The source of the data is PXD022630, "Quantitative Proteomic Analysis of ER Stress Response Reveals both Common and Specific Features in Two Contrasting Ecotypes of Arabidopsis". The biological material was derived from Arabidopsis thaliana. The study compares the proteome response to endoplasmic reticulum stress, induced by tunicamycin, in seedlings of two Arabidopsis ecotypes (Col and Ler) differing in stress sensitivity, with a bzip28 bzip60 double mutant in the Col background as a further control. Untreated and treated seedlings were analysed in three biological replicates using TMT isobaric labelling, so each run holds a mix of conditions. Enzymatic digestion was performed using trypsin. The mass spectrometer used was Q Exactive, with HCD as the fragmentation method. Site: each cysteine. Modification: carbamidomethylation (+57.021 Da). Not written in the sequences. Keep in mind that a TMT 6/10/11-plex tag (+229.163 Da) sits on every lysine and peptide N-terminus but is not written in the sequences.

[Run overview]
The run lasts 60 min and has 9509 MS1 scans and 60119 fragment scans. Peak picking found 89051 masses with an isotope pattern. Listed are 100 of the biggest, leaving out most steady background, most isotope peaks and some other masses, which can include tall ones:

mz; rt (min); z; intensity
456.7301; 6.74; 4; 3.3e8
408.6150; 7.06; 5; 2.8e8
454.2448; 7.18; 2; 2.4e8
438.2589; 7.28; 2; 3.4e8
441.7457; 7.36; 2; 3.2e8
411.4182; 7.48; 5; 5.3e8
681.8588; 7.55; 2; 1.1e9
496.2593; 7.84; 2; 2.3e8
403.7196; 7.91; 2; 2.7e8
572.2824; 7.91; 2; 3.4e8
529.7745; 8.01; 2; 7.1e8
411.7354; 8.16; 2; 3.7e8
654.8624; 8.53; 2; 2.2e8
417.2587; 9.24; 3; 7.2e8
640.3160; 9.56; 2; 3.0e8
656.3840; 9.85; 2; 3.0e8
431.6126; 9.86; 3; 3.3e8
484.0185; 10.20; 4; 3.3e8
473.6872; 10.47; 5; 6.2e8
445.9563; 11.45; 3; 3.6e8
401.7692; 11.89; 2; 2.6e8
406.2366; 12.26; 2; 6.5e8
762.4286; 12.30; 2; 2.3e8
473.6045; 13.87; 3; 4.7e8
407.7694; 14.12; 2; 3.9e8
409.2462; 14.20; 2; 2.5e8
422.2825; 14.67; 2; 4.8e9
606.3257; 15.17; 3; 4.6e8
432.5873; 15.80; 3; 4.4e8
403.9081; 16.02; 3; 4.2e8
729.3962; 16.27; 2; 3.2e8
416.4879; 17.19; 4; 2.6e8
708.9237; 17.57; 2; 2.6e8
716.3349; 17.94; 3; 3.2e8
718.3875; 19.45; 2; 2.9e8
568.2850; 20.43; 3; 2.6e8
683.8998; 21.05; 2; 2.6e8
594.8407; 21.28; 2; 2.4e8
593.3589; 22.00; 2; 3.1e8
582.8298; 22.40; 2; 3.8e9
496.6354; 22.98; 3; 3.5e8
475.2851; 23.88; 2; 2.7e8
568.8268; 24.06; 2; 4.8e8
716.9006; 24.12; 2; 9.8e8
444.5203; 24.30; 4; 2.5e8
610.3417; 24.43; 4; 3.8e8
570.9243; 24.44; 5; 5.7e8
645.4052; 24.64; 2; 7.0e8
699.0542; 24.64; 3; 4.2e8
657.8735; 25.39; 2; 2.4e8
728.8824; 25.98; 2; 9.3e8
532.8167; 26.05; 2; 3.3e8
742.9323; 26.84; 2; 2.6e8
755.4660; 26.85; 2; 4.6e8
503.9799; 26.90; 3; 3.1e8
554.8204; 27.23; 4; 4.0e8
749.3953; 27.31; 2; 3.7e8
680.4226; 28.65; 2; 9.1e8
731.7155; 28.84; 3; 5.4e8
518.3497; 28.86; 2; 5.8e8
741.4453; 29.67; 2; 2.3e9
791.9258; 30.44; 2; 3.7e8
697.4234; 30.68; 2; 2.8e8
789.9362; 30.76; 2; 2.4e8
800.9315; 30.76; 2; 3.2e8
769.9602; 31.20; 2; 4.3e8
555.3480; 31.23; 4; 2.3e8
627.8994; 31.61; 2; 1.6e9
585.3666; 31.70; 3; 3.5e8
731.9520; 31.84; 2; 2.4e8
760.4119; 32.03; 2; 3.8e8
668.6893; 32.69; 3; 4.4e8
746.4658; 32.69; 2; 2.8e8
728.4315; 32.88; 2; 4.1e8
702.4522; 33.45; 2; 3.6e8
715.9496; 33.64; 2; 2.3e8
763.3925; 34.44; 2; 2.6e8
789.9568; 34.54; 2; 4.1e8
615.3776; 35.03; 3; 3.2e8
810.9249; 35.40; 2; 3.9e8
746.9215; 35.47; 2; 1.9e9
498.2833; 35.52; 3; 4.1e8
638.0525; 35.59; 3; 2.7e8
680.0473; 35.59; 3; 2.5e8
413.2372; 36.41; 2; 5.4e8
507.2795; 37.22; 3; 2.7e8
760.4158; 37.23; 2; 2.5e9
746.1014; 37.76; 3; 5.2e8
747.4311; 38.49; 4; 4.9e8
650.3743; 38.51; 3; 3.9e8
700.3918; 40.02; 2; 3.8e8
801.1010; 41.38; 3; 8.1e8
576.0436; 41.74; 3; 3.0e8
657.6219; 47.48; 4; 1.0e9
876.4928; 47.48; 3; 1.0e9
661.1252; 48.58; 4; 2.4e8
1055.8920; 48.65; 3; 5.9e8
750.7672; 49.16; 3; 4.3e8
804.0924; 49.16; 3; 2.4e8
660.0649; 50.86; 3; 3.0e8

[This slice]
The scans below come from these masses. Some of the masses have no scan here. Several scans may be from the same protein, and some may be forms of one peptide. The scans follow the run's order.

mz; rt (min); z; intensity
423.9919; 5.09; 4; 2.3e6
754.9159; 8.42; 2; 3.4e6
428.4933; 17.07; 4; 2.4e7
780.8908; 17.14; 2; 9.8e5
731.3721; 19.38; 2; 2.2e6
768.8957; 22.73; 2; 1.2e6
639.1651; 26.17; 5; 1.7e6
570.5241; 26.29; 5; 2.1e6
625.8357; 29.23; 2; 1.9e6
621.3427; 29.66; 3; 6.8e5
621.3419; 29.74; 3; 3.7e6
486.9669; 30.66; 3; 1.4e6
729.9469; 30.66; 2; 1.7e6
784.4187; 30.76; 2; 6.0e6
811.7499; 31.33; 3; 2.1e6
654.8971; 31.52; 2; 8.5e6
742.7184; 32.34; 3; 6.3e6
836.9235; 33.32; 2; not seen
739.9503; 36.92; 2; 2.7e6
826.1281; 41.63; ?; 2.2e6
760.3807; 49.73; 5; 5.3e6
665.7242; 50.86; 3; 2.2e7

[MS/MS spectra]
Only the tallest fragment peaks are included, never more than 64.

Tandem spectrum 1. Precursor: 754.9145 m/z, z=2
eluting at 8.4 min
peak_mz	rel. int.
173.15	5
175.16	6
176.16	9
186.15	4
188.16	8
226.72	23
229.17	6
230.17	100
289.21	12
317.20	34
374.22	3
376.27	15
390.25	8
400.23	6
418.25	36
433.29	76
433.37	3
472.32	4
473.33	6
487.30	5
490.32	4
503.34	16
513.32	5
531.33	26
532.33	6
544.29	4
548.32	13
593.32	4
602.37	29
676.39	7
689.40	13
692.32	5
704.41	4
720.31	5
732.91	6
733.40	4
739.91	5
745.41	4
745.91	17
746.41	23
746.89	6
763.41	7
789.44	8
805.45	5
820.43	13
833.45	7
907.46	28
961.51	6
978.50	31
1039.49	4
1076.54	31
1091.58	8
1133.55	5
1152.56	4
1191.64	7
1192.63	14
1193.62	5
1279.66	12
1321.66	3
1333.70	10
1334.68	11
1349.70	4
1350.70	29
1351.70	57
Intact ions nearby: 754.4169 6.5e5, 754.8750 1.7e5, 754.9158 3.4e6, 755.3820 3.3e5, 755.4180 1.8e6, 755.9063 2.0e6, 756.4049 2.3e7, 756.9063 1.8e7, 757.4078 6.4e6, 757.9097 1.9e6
Explained peaks:
376.27 → y1
433.29 → y2
548.32 → y3
763.41 → y5
820.43 → y6
907.46 → y7
978.50 → y8
1091.58 → y9
1192.63 → y10
317.20 → b1
418.25 → b2
531.33 → b3
602.37 → b4
689.40 → b5
833.45 → b7
961.51 → b8
1076.54 → b9
1133.55 → b10
400.23 → b2-18
513.32 → b3-18
289.21 → a1
390.25 → a2
503.34 → a3
805.45 → a7
745.91 → precursor-18^2+
230.17 → intact tag
532.33 → b3 isotope
746.41 → precursor-18^2+ isotope
1193.62 → y10 isotope
Proposed peptide: STIASGSQDGK (very high, 99%)
Source protein: Protein transport protein SEC13 homolog B (SEC13B, O64740)

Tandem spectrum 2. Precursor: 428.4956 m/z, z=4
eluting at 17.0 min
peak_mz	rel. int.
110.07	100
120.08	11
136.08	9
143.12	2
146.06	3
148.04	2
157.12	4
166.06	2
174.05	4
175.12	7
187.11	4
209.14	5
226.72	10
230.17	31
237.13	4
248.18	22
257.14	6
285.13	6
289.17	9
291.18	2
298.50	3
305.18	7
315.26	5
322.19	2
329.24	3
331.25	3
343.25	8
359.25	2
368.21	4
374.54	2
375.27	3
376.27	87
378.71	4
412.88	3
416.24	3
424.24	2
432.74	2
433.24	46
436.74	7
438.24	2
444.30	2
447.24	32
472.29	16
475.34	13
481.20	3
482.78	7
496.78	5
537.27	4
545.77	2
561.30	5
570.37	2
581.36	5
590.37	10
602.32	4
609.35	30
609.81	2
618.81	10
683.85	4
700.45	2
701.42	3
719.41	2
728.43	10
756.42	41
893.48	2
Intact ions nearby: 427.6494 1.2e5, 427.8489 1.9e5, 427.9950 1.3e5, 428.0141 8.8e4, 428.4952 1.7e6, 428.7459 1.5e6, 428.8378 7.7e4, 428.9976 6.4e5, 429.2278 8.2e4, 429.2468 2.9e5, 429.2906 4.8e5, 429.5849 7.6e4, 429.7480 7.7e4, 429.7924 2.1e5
Explained peaks:
376.27 → y1
475.34 → y2
590.37 → y3
719.41 → y4
343.25 → b1
472.29 → b2
609.35 → b3
305.18 → b3^2+
756.42 → b4
378.71 → b4^2+
893.48 → b5
447.24 → b5^2+
298.50 → b5^3+
496.78 → b6^2+
561.30 → b7^2+
374.54 → b7^3+
618.81 → b8^2+
412.88 → b8^3+
359.25 → y1-17
438.24 → b5-18^2+
609.81 → b8-18^2+
315.26 → a1
444.30 → a2
581.36 → a3
728.43 → a4
209.14 → internal-HV-28
237.13 → internal-HV
257.14 → internal-HF-28
285.13 → internal-HF
481.20 → internal-HVED
110.07 → Imm-H
120.08 → Imm-F
230.17 → intact tag
Proposed peptide: IEHFHVEDVK (high, 90%)
Source protein: DNA-directed RNA polymerase subunit alpha (rpoA, P56762)

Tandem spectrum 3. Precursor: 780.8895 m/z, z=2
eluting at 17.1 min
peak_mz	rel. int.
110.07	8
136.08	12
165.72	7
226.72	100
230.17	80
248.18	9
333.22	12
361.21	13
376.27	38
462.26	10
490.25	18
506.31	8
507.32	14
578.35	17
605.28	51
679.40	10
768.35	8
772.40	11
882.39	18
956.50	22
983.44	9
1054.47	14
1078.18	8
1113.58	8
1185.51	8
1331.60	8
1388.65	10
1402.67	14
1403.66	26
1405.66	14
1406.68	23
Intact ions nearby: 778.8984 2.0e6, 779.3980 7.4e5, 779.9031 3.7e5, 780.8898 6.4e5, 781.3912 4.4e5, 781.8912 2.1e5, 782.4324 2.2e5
Explained peaks:
376.27 → y1
507.32 → y2
578.35 → y3
679.40 → y4
956.50 → y6
361.21 → b1
490.25 → b2
605.28 → b3
768.35 → b4
882.39 → b5
983.44 → b6
1054.47 → b7
1185.51 → b8
333.22 → a1
462.26 → a2
136.08 → Imm-Y
230.17 → intact tag
Proposed peptide: MEDYNTAMK (very high, 99%)
Source protein: Phosphoglucan phosphatase LSF2, chloroplastic (LSF2, Q9SRK5)

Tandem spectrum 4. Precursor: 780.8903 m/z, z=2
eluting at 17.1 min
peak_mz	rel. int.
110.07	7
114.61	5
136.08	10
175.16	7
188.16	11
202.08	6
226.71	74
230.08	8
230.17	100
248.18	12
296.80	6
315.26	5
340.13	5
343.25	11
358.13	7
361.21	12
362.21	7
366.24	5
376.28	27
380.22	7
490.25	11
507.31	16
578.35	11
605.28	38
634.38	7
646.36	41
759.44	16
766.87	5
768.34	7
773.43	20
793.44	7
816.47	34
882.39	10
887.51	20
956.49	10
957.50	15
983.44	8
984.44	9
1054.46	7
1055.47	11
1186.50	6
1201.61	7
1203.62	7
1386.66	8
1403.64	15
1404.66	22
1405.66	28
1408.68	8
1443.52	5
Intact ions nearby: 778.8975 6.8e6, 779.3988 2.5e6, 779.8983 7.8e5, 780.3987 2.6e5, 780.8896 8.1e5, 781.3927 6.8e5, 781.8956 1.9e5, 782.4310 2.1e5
Same precursor as scan 3 and at about the same time. Shared peaks include that scan's b4, b5, b6, b7, y1, y2, y3 and y6.
Explained peaks:
376.28 → y1
507.31 → y2
578.35 → y3
793.44 → y5
956.49 → y6
361.21 → b1
490.25 → b2
605.28 → b3
768.34 → b4
882.39 → b5
983.44 → b6
1054.46 → b7
136.08 → Imm-Y
230.17 → intact tag
362.21 → b1 isotope
984.44 → b6 isotope
Proposed peptide: MEDYNTAMK (very high, 99%)
Source protein: Phosphoglucan phosphatase LSF2, chloroplastic (LSF2, Q9SRK5)

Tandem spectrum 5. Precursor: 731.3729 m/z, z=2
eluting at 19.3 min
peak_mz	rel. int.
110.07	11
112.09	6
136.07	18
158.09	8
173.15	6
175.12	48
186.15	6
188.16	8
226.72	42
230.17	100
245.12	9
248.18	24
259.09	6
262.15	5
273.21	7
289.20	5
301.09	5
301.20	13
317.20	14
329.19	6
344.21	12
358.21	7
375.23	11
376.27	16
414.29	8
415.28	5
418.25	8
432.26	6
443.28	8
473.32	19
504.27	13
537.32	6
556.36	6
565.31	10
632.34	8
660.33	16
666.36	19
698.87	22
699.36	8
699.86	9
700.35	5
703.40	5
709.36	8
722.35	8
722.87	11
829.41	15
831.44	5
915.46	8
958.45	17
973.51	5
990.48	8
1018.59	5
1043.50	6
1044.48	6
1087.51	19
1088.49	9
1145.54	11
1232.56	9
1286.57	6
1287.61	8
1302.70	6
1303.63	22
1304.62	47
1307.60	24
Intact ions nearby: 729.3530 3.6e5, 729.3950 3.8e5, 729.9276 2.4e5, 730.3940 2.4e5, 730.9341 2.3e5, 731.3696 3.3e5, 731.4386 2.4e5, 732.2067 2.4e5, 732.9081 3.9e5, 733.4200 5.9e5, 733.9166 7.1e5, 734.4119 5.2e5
Explained peaks:
175.12 → y1
262.15 → y2
375.23 → y3
504.27 → y4
1044.48 → y8
1145.54 → y9
317.20 → b1
418.25 → b2
565.31 → b3
666.36 → b4
829.41 → b5
958.45 → b6
1087.51 → b7
1287.61 → b9
158.09 → y1-17
245.12 → y2-17
358.21 → y3-17
289.20 → a1
537.32 → a3
722.35 → precursor-18^2+
722.87 → precursor-17^2+
112.09 → Imm-R-17
136.07 → Imm-Y
230.17 → intact tag
Proposed peptide: STFTYEELSR (very high, 99%)
Source protein: Proline-rich receptor-like protein kinase PERK1 (PERK1, Q9LV48)

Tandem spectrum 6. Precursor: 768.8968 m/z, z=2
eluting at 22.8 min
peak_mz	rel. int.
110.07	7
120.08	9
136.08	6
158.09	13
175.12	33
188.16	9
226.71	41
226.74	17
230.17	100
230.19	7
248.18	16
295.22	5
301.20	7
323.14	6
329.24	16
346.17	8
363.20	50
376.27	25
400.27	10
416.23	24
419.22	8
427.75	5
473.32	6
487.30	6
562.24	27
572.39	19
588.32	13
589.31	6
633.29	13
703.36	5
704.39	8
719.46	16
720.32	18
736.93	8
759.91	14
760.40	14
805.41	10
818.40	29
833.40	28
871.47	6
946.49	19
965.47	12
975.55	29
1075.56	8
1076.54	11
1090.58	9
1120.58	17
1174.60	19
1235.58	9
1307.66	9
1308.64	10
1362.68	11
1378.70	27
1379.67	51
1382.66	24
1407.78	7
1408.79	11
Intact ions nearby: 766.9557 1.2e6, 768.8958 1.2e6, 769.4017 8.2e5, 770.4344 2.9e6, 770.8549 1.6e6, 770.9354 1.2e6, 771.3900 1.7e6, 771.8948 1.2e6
Explained peaks:
175.12 → y1
363.20 → y3
704.39 → y6
975.55 → y9
1090.58 → y10
562.24 → b3
633.29 → b4
720.32 → b5
833.40 → b6
946.49 → b7
1174.60 → b9
1362.68 → b11
158.09 → y1-17
346.17 → y3-17
419.22 → a2
805.41 → a6
759.91 → precursor-18^2+
760.40 → precursor-17^2+
230.17 → intact tag
Proposed peptide: GCDASILLDSTR (very high, 99%)
Source protein: Peroxidase 66 (PER66, Q9LT91)
Looks chimeric with: VASSEDFPVK/2 at m/z 768.93, with y1 376.27, b2 400.27, b3 487.30, y3 572.39, y4 719.46, b6 818.40, b7 965.47

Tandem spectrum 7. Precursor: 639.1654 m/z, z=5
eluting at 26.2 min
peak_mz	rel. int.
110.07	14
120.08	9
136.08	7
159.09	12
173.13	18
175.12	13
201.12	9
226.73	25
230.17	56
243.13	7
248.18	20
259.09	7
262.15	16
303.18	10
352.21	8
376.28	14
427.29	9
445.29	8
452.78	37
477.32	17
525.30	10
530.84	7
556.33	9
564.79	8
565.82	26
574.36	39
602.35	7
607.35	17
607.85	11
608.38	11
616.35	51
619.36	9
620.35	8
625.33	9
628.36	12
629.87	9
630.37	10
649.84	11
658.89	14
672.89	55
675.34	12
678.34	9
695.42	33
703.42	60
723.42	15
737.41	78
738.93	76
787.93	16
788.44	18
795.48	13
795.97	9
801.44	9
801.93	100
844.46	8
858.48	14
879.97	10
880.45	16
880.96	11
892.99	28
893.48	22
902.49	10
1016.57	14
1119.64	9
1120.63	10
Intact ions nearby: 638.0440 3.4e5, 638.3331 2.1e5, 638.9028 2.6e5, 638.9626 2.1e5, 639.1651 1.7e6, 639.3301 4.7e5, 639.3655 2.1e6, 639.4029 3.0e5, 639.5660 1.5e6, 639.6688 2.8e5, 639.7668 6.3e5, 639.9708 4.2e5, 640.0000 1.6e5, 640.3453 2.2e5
Explained peaks:
376.28 → y1
477.32 → y2
703.42 → y4
352.21 → y4^2+
530.84 → y5^2+
574.36 → y6^2+
695.42 → y8^2+
738.93 → y9^2+
795.48 → y10^2+
452.78 → b4^2+
565.82 → b6^2+
616.35 → b7^2+
672.89 → b8^2+
737.41 → b9^2+
801.93 → b10^2+
858.48 → b11^2+
629.87 → y7-18^2+
630.37 → y7-17^2+
607.35 → b7-18^2+
892.99 → b12-18^2+
893.48 → b12-17^2+
173.13 → internal-IS-28
201.12 → internal-IS
243.13 → internal-LE
259.09 → internal-EE
427.29 → internal-SK-18
445.29 → internal-SK
230.17 → intact tag
607.85 → b7-18^2+ isotope
795.97 → y10^2+ isotope
Proposed peptide: TESKPETLEEISLESKPETK (very high, 99%)
Source protein: Calcium-dependent protein kinase 1 (CPK1, Q06850)

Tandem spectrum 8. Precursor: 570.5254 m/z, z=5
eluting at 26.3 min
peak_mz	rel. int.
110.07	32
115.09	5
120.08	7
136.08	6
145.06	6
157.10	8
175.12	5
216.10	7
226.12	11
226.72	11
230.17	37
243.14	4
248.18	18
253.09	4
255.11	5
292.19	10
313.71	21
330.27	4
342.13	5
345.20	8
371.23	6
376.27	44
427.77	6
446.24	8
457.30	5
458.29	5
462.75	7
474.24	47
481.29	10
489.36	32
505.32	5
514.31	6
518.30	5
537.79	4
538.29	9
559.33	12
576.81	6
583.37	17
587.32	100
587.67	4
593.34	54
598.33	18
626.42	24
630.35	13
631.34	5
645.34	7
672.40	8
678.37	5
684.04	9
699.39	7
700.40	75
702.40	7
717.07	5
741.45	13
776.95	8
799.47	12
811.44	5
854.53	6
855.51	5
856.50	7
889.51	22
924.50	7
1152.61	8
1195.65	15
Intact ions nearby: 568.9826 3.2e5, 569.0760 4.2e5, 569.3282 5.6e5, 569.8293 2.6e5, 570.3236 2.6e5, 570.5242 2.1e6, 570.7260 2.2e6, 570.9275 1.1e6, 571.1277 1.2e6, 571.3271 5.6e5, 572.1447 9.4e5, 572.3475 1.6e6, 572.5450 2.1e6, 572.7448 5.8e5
Explained peaks:
376.27 → y1
489.36 → y2
626.42 → y3
313.71 → y3^2+
741.45 → y4
371.23 → y4^2+
854.53 → y5
427.77 → y5^2+
1195.65 → y8
598.33 → y8^2+
776.95 → y9^2+
518.30 → y9^3+
889.51 → y11^2+
593.34 → y11^3+
684.04 → y14^3+
717.07 → y15^3+
345.20 → b1
474.24 → b2
587.32 → b3
700.40 → b4
799.47 → b5
856.50 → b6
446.24 → a2
559.33 → a3
672.40 → a4
145.06 → internal-GS
157.10 → internal-VG
216.10 → internal-SQ
226.12 → internal-QP
253.09 → internal-DH
342.13 → internal-PED
583.37 → internal-PQK
699.39 → internal-KPED
924.50 → internal-PQKPED
110.07 → Imm-H
230.17 → intact tag
Proposed peptide: DELIVGSQPQKPEDIDHLK (very high, 99%)
Source protein: Phosphoglucan phosphatase LSF2, chloroplastic (LSF2, Q9SRK5)

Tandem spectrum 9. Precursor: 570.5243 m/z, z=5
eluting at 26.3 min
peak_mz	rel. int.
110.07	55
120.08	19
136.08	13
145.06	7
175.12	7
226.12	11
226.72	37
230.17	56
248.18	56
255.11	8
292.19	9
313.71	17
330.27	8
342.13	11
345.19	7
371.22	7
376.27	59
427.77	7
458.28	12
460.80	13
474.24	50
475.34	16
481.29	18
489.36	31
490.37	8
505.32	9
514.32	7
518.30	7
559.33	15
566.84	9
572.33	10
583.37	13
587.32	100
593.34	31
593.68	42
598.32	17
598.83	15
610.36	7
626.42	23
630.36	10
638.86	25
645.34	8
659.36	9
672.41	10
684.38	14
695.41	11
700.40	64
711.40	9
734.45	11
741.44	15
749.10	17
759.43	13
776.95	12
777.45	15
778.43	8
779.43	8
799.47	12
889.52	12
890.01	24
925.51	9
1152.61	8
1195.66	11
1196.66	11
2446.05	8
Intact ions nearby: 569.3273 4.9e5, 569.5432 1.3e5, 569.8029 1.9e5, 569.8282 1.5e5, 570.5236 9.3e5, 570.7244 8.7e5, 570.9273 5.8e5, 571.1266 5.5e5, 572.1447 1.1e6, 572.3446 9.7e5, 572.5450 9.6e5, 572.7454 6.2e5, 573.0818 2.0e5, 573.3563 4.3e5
The same precursor as scan 8 and at about the same time. The peaks in common include scan 8's y4^2+, y5^2+, y8, y8^2+, y9^2+, y9^3+, y11^2+ and y11^3+.
Explained peaks:
376.27 → y1
489.36 → y2
626.42 → y3
313.71 → y3^2+
741.44 → y4
371.22 → y4^2+
427.77 → y5^2+
1195.66 → y8
598.32 → y8^2+
776.95 → y9^2+
518.30 → y9^3+
889.52 → y11^2+
593.34 → y11^3+
345.19 → b1
474.24 → b2
587.32 → b3
700.40 → b4
799.47 → b5
925.51 → b7-18
559.33 → a3
672.41 → a4
145.06 → internal-GS
226.12 → internal-QP
342.13 → internal-PED
583.37 → internal-PQK
110.07 → Imm-H
230.17 → intact tag
593.68 → y11^3+ isotope
598.83 → y8^2+ isotope
777.45 → y9^2+ isotope
890.01 → y11^2+ isotope
1196.66 → y8 isotope
Proposed peptide: DELIVGSQPQKPEDIDHLK (very high, 99%)
Source protein: Phosphoglucan phosphatase LSF2, chloroplastic (LSF2, Q9SRK5)

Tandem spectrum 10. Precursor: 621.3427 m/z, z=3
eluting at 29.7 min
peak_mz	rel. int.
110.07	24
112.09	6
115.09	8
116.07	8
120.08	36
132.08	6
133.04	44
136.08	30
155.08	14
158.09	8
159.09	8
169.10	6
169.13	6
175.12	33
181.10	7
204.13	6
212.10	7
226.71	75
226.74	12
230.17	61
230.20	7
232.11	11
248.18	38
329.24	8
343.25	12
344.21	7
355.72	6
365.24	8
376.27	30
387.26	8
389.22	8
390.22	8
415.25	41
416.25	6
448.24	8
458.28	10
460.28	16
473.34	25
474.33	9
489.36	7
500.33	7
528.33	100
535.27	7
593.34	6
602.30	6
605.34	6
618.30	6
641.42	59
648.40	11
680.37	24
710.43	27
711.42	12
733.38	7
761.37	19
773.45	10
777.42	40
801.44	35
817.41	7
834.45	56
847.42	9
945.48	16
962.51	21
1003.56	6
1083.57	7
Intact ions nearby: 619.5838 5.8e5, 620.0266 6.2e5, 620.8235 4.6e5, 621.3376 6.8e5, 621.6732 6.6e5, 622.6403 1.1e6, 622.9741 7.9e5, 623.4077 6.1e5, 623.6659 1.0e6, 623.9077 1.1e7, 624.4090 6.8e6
Explained peaks:
175.12 → y1
460.28 → y4
680.37 → y6
777.42 → y7
389.22 → y7^2+
834.45 → y8
962.51 → y9
344.21 → b1
415.25 → b2
528.33 → b3
641.42 → b4
158.09 → y1-17
605.34 → y5-18
945.48 → y9-17
602.30 → y11-18^2+
387.26 → a2
500.33 → a3
155.08 → internal-GP
212.10 → internal-GPG
112.09 → Imm-R-17
133.04 → Imm-C(cam)
136.08 → Imm-Y
230.17 → intact tag
416.25 → b2 isotope
Proposed peptide: NALICVQGPGYITAR (very high, 99%)
Source protein: DNA-directed RNA polymerase subunit alpha (rpoA, P56762)

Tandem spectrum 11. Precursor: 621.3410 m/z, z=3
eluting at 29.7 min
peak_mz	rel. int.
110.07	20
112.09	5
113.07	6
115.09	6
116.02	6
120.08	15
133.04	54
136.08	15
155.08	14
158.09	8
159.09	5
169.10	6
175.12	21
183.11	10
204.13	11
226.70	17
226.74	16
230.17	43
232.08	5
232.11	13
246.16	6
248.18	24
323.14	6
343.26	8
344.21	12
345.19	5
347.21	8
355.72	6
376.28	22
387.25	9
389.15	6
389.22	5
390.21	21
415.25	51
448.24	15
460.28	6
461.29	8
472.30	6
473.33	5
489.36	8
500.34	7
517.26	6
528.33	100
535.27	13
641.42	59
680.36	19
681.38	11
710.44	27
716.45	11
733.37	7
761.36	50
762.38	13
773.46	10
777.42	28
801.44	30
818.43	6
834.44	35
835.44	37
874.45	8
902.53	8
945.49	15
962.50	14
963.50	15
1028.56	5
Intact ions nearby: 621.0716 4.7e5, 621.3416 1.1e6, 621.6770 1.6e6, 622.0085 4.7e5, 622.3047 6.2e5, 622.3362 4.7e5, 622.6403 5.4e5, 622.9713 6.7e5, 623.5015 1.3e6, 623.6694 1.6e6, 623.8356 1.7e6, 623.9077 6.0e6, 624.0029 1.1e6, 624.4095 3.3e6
The same precursor as scan 10 and at about the same time. The peaks in common include scan 10's b4, y1, y4, y6, y7, y7^2+, y8 and y9.
Explained peaks:
175.12 → y1
246.16 → y2
460.28 → y4
680.36 → y6
777.42 → y7
389.22 → y7^2+
834.44 → y8
962.50 → y9
344.21 → b1
415.25 → b2
528.33 → b3
641.42 → b4
801.44 → b5
1028.56 → b7
158.09 → y1-17
387.25 → a2
500.34 → a3
773.46 → a5
155.08 → internal-GP
112.09 → Imm-R-17
133.04 → Imm-C(cam)
136.08 → Imm-Y
230.17 → intact tag
681.38 → y6 isotope
835.44 → y8 isotope
963.50 → y9 isotope
Proposed peptide: NALICVQGPGYITAR (very high, 99%)
Source protein: DNA-directed RNA polymerase subunit alpha (rpoA, P56762)

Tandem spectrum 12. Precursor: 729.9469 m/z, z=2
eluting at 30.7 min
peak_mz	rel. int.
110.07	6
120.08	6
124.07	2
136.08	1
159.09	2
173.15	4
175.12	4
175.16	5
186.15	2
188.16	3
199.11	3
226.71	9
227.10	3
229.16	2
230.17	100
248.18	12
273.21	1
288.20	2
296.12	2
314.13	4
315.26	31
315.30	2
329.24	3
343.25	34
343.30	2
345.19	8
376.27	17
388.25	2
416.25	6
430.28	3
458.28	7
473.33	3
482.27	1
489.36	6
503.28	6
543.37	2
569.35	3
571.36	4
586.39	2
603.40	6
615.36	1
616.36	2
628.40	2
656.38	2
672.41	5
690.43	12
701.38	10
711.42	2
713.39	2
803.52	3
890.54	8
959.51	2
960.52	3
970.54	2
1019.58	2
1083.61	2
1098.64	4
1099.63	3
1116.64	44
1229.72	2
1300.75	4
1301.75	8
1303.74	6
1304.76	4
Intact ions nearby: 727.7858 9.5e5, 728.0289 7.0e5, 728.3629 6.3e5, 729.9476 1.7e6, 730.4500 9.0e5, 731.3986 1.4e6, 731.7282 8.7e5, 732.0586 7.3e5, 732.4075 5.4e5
Explained peaks:
376.27 → y1
489.36 → y2
603.40 → y3
690.43 → y4
803.52 → y5
890.54 → y6
1019.58 → y7
1116.64 → y8
343.25 → b1
569.35 → b3
656.38 → b4
970.54 → b7
1083.61 → b8
672.41 → y4-18
1098.64 → y8-18
1099.63 → y8-17
315.26 → a1
199.11 → internal-PE-28
227.10 → internal-PE
296.12 → internal-PES-18
314.13 → internal-PES
230.17 → intact tag
Proposed peptide: IPESLSNLK (very high, 99%)
Source protein: Probable LRR receptor-like serine/threonine-protein kinase At1g53430 (At1g53430, C0LGG8) (or a close relative)

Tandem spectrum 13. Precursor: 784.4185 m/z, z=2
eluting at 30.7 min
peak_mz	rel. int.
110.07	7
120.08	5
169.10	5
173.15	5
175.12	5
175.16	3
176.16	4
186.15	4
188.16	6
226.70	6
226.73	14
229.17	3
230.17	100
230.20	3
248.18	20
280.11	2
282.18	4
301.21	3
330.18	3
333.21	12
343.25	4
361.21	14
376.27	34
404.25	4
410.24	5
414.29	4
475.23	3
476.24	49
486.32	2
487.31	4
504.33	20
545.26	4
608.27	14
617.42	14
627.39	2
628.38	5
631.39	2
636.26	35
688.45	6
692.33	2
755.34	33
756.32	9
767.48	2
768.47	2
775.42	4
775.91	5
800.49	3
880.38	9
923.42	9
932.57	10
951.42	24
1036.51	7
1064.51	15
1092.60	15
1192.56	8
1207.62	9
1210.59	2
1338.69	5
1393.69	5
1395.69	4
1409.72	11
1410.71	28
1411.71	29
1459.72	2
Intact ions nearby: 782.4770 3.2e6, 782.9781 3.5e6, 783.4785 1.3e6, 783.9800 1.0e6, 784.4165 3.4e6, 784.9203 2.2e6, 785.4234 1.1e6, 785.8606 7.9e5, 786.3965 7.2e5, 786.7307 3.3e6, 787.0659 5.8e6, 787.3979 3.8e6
Explained peaks:
376.27 → y1
504.33 → y2
617.42 → y3
688.45 → y4
932.57 → y6
1092.60 → y7
1207.62 → y8
361.21 → b1
476.24 → b2
636.26 → b3
880.38 → b5
951.42 → b6
1064.51 → b7
1192.56 → b8
486.32 → y2-18
487.31 → y2-17
768.47 → y5-17
333.21 → a1
608.27 → a3
923.42 → a6
1036.51 → a7
775.91 → precursor-17^2+
169.10 → internal-PA
282.18 → internal-PAL
410.24 → internal-PALQ
120.08 → Imm-F
230.17 → intact tag
Proposed peptide: MDCFPALQK (very high, 99%)
Source protein: Protein transport protein SEC13 homolog B (SEC13B, O64740)

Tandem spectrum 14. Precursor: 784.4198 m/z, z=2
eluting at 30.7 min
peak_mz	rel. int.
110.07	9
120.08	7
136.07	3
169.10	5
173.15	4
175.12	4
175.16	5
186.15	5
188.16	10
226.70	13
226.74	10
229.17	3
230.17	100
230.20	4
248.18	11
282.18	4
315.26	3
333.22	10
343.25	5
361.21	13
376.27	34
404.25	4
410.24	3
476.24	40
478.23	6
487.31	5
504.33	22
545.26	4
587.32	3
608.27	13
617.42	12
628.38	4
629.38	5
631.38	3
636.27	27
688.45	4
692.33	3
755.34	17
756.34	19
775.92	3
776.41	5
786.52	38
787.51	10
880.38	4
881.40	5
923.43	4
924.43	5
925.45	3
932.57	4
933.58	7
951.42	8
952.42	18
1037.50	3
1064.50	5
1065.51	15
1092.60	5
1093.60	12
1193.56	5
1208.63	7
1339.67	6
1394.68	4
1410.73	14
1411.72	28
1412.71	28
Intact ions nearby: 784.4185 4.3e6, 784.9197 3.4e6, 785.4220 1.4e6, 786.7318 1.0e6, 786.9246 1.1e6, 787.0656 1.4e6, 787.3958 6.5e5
The same precursor as scan 13 and at about the same time. Recurring here: scan 13's b6, b7, y1, y2, y3, y4, y6 and y7.
Explained peaks:
376.27 → y1
504.33 → y2
617.42 → y3
688.45 → y4
932.57 → y6
1092.60 → y7
361.21 → b1
476.24 → b2
636.27 → b3
880.38 → b5
951.42 → b6
1064.50 → b7
487.31 → y2-17
333.22 → a1
608.27 → a3
923.43 → a6
775.92 → precursor-17^2+
282.18 → internal-PAL
410.24 → internal-PALQ
120.08 → Imm-F
230.17 → intact tag
776.41 → precursor-17^2+ isotope
881.40 → b5 isotope
Proposed peptide: MDCFPALQK (very high, 99%)
Source protein: Protein transport protein SEC13 homolog B (SEC13B, O64740)

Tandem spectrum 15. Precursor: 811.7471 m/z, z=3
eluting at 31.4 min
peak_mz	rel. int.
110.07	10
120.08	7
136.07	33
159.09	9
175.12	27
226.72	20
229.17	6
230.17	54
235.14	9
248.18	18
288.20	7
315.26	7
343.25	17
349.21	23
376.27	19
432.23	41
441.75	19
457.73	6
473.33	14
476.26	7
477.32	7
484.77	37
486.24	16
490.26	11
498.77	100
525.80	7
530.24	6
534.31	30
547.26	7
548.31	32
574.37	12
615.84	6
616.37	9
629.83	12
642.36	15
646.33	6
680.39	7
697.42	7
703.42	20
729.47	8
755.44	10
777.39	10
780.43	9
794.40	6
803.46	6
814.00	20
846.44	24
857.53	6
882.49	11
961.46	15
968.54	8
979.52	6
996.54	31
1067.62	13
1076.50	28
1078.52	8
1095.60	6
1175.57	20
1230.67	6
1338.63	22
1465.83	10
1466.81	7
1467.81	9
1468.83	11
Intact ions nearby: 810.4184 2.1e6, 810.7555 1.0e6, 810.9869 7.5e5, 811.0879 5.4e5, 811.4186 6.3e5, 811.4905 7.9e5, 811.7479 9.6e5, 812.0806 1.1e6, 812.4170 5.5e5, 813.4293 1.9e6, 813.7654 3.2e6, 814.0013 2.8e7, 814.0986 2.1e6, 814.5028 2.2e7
Explained peaks:
175.12 → y1
432.23 → y3
547.26 → y4
646.33 → y5
846.44 → y7
961.46 → y8
1076.50 → y9
1175.57 → y10
1338.63 → y11
697.42 → b4
349.21 → b4^2+
882.49 → b6
441.75 → b6^2+
996.54 → b7
498.77 → b7^2+
1095.60 → b8
548.31 → b8^2+
629.83 → b9^2+
794.40 → b12^2+
530.24 → y4-17
680.39 → b4-17
979.52 → b7-17
490.26 → b7-17^2+
968.54 → a7
1067.62 → a8
136.07 → Imm-Y
159.09 → Imm-W
230.17 → intact tag
Proposed peptide: RPVDANNVYVDDSLVDWAR (very high, 99%)
Source protein: Proline-rich receptor-like protein kinase PERK1 (PERK1, Q9LV48)

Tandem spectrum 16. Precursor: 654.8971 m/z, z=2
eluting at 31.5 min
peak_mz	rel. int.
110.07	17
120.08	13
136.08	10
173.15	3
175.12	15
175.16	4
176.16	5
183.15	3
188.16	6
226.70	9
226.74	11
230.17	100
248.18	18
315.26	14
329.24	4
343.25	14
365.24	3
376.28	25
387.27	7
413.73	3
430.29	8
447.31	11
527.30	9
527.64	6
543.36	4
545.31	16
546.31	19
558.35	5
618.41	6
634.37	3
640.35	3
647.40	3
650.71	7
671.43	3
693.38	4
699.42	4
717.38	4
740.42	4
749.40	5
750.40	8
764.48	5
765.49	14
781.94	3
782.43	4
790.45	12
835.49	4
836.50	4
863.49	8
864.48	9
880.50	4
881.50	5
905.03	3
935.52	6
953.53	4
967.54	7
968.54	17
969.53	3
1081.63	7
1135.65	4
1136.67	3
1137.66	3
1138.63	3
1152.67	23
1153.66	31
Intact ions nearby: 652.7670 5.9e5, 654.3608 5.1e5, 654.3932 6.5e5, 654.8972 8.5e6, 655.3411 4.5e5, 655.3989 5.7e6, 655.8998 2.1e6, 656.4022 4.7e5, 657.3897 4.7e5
Explained peaks:
376.28 → y1
447.31 → y2
764.48 → y5
343.25 → b1
430.29 → b2
545.31 → b3
749.40 → b5
527.30 → b3-18
315.26 → a1
120.08 → Imm-F
230.17 → intact tag
Proposed peptide: ISDFGLAK (moderate, 75%) or LSDFGLAK (very low, 20%)
The I/L forms fit the peaks equally well.
Source protein: Probable LRR receptor-like serine/threonine-protein kinase At1g53430 (At1g53430, C0LGG8) (or a close relative)

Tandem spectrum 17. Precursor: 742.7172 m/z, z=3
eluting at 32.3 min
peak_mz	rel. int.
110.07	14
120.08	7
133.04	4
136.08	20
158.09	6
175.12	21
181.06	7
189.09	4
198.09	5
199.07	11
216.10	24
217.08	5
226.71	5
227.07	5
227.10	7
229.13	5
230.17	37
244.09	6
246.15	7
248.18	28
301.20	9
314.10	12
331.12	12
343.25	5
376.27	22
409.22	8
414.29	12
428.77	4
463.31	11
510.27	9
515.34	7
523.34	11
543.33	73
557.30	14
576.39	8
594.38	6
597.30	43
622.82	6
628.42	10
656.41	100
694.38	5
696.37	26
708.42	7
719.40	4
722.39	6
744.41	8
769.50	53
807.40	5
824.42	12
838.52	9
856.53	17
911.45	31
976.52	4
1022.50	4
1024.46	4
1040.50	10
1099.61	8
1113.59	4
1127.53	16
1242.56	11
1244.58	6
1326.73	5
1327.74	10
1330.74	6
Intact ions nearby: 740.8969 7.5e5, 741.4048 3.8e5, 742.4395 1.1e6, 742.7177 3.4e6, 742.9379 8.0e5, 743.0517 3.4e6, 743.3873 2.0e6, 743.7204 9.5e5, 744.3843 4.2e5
Explained peaks:
175.12 → y1
246.15 → y2
409.22 → y3
510.27 → y4
597.30 → y5
696.37 → y6
824.42 → y7
911.45 → y8
1040.50 → y9
1127.53 → y10
1242.56 → y11
301.20 → b1
414.29 → b2
543.33 → b3
656.41 → b4
769.50 → b5
856.53 → b6
1099.61 → b8
158.09 → y1-17
229.13 → y2-17
807.40 → y7-17
838.52 → b6-18
515.34 → a3
628.42 → a4
189.09 → internal-ST
198.09 → internal-SQ-18
199.07 → internal-SE-18
216.10 → internal-SQ
217.08 → internal-SE
244.09 → internal-QD
331.12 → internal-SQD
136.08 → Imm-Y
230.17 → intact tag
Proposed peptide: ALELLSQDSESQVSTYAR (very high, 99%)
Source protein: Probable LRR receptor-like serine/threonine-protein kinase At1g53430 (At1g53430, C0LGG8)

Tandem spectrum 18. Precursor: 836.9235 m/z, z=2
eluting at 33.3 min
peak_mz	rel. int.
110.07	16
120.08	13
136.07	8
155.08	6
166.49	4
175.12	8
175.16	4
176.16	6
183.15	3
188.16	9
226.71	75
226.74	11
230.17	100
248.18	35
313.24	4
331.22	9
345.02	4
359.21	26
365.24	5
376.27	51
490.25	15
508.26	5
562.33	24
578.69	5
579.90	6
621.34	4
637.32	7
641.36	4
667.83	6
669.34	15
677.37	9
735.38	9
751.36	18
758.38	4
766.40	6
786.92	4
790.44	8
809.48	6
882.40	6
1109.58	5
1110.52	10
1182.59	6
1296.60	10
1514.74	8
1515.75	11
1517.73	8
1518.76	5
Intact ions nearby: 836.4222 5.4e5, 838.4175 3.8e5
Explained peaks:
376.27 → y1
562.33 → y3
677.37 → y4
790.44 → y5
1182.59 → y8
359.21 → b1
490.25 → b2
637.32 → b3
751.36 → b4
882.40 → b5
1110.52 → b7
1296.60 → b9
331.22 → a1
120.08 → Imm-F
230.17 → intact tag
Proposed peptide: EMFNMIDADK selected as M+1 (very high, 99%)
Source protein: Calcium-dependent protein kinase 1 (CPK1, Q06850)

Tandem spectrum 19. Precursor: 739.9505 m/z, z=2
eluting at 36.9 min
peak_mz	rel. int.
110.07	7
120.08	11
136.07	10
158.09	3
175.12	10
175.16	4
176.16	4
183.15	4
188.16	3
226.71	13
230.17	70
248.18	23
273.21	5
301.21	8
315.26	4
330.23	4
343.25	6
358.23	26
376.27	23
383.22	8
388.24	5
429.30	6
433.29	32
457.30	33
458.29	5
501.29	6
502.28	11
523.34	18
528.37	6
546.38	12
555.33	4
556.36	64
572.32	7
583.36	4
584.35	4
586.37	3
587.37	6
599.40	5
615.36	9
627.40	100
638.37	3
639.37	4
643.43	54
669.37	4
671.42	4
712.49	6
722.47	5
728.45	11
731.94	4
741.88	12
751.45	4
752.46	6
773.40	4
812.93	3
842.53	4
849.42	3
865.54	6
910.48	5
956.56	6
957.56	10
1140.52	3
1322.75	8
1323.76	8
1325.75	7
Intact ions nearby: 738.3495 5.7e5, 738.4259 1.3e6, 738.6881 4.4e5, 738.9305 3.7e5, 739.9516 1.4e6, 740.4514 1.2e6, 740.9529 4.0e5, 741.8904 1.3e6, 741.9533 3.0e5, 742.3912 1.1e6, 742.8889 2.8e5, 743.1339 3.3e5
Explained peaks:
376.27 → y1
523.34 → y2
638.37 → y3
751.45 → y4
301.21 → b1
388.24 → b2
502.28 → b3
615.36 → b4
728.45 → b5
956.56 → b7
273.21 → a1
587.37 → a4
120.08 → Imm-F
230.17 → intact tag
Proposed peptide: ASNILIDFK (high, 90%)
Source protein: Proline-rich receptor-like protein kinase PERK1 (PERK1, Q9LV48) (or a close relative)

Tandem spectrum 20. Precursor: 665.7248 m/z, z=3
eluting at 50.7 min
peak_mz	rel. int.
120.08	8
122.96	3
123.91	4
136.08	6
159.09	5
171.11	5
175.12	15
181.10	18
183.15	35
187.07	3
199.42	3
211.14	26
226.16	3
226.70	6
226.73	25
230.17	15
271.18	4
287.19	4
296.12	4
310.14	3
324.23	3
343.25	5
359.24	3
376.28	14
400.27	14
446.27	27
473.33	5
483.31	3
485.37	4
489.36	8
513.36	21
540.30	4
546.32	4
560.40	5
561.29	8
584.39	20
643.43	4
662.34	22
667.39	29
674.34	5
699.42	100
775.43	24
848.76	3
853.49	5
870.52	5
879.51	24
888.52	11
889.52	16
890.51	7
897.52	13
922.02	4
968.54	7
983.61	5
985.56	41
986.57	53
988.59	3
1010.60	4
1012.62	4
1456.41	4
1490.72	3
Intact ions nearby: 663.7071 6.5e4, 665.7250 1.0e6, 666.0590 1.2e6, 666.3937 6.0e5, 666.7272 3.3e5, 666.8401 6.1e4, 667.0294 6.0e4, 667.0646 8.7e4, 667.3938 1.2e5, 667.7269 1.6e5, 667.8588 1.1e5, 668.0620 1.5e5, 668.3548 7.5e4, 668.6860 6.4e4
Explained peaks:
175.12 → y1
359.24 → y3
446.27 → y4
561.29 → y5
662.34 → y6
775.43 → y7
888.52 → y8
985.56 → y9
287.19 → b1
400.27 → b2
513.36 → b3
584.39 → b4
699.42 → b5
897.52 → b7
1010.60 → b8
271.18 → y2-17
968.54 → y9-17
879.51 → b7-18
183.15 → internal-LP-28
187.07 → internal-AD
211.14 → internal-LP
324.23 → internal-LPL
540.30 → internal-PLLTD
230.17 → intact tag
Proposed peptide: GLLADPTLPLLTDSALR (very high, 99%)
Source protein: Chloroplastic import inner membrane translocase subunit HP30-2 (HP30-2, Q9FLT9)

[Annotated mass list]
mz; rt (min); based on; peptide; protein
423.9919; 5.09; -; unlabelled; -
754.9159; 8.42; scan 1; STIASGSQDGK; SEC13B
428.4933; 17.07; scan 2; IEHFHVEDVK; rpoA
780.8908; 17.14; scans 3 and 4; MEDYNTAMK; LSF2
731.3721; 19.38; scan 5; STFTYEELSR; PERK1
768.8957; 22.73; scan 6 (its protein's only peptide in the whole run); GCDASILLDSTR; PER66 (rests on one peptide)
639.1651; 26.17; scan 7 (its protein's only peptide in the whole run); TESKPETLEEISLESKPETK; CPK1 (rests on one peptide)
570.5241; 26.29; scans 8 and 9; DELIVGSQPQKPEDIDHLK; LSF2
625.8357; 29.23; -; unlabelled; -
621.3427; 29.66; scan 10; NALICVQGPGYITAR; rpoA
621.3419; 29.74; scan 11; NALICVQGPGYITAR; rpoA
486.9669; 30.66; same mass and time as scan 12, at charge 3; IPESLSNLK; At1g53430 (or a close relative)
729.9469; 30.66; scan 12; IPESLSNLK; At1g53430 (or a close relative)
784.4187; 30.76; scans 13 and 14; MDCFPALQK; SEC13B
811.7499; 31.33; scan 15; RPVDANNVYVDDSLVDWAR; PERK1
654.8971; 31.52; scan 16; ISDFGLAK (I or L uncertain); At1g53430 (or a close relative)
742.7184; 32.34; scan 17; ALELLSQDSESQVSTYAR; At1g53430
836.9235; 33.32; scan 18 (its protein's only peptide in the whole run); EMFNMIDADK selected as M+1; CPK1 (rests on one peptide)
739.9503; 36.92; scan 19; ASNILIDFK; PERK1 (or a close relative)
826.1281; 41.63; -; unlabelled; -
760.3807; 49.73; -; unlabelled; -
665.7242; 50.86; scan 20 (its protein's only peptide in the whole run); GLLADPTLPLLTDSALR; HP30-2 (rests on one peptide)

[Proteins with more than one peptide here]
- Scans 1, 13 and 14: 2 peptides of Protein transport protein SEC13 homolog B (SEC13B, O64740). These scans cover residues 200-208 and 227-237 of its 302 residues.
- Scans 2, 10 and 11: 2 peptides of DNA-directed RNA polymerase subunit alpha (rpoA, P56762). These scans cover residues 105-119 and 311-320 of its 329 residues.
- Scans 3, 4, 8 and 9: 2 peptides of Phosphoglucan phosphatase LSF2, chloroplastic (LSF2, Q9SRK5). These scans cover residues 68-76 and 98-116 of its 282 residues.
- Scans 5, 15 and 19: 3 peptides of Proline-rich receptor-like protein kinase PERK1 (PERK1, Q9LV48). These scans cover residues 266-275, 407-415 and 478-496 of its 652 residues. 1 of the peptides could also come from a close relative.
- Scans 7 and 18: 2 peptides of Calcium-dependent protein kinase 1 (CPK1, Q06850). These scans cover residues 81-100 and 458-467 of its 610 residues.
- Scans 12, 16 and 17: 3 peptides of Probable LRR receptor-like serine/threonine-protein kinase At1g53430 (At1g53430, C0LGG8). These scans cover residues 201-209, 811-818 and 967-984 of its 1038 residues. 2 of the peptides could also come from a close relative.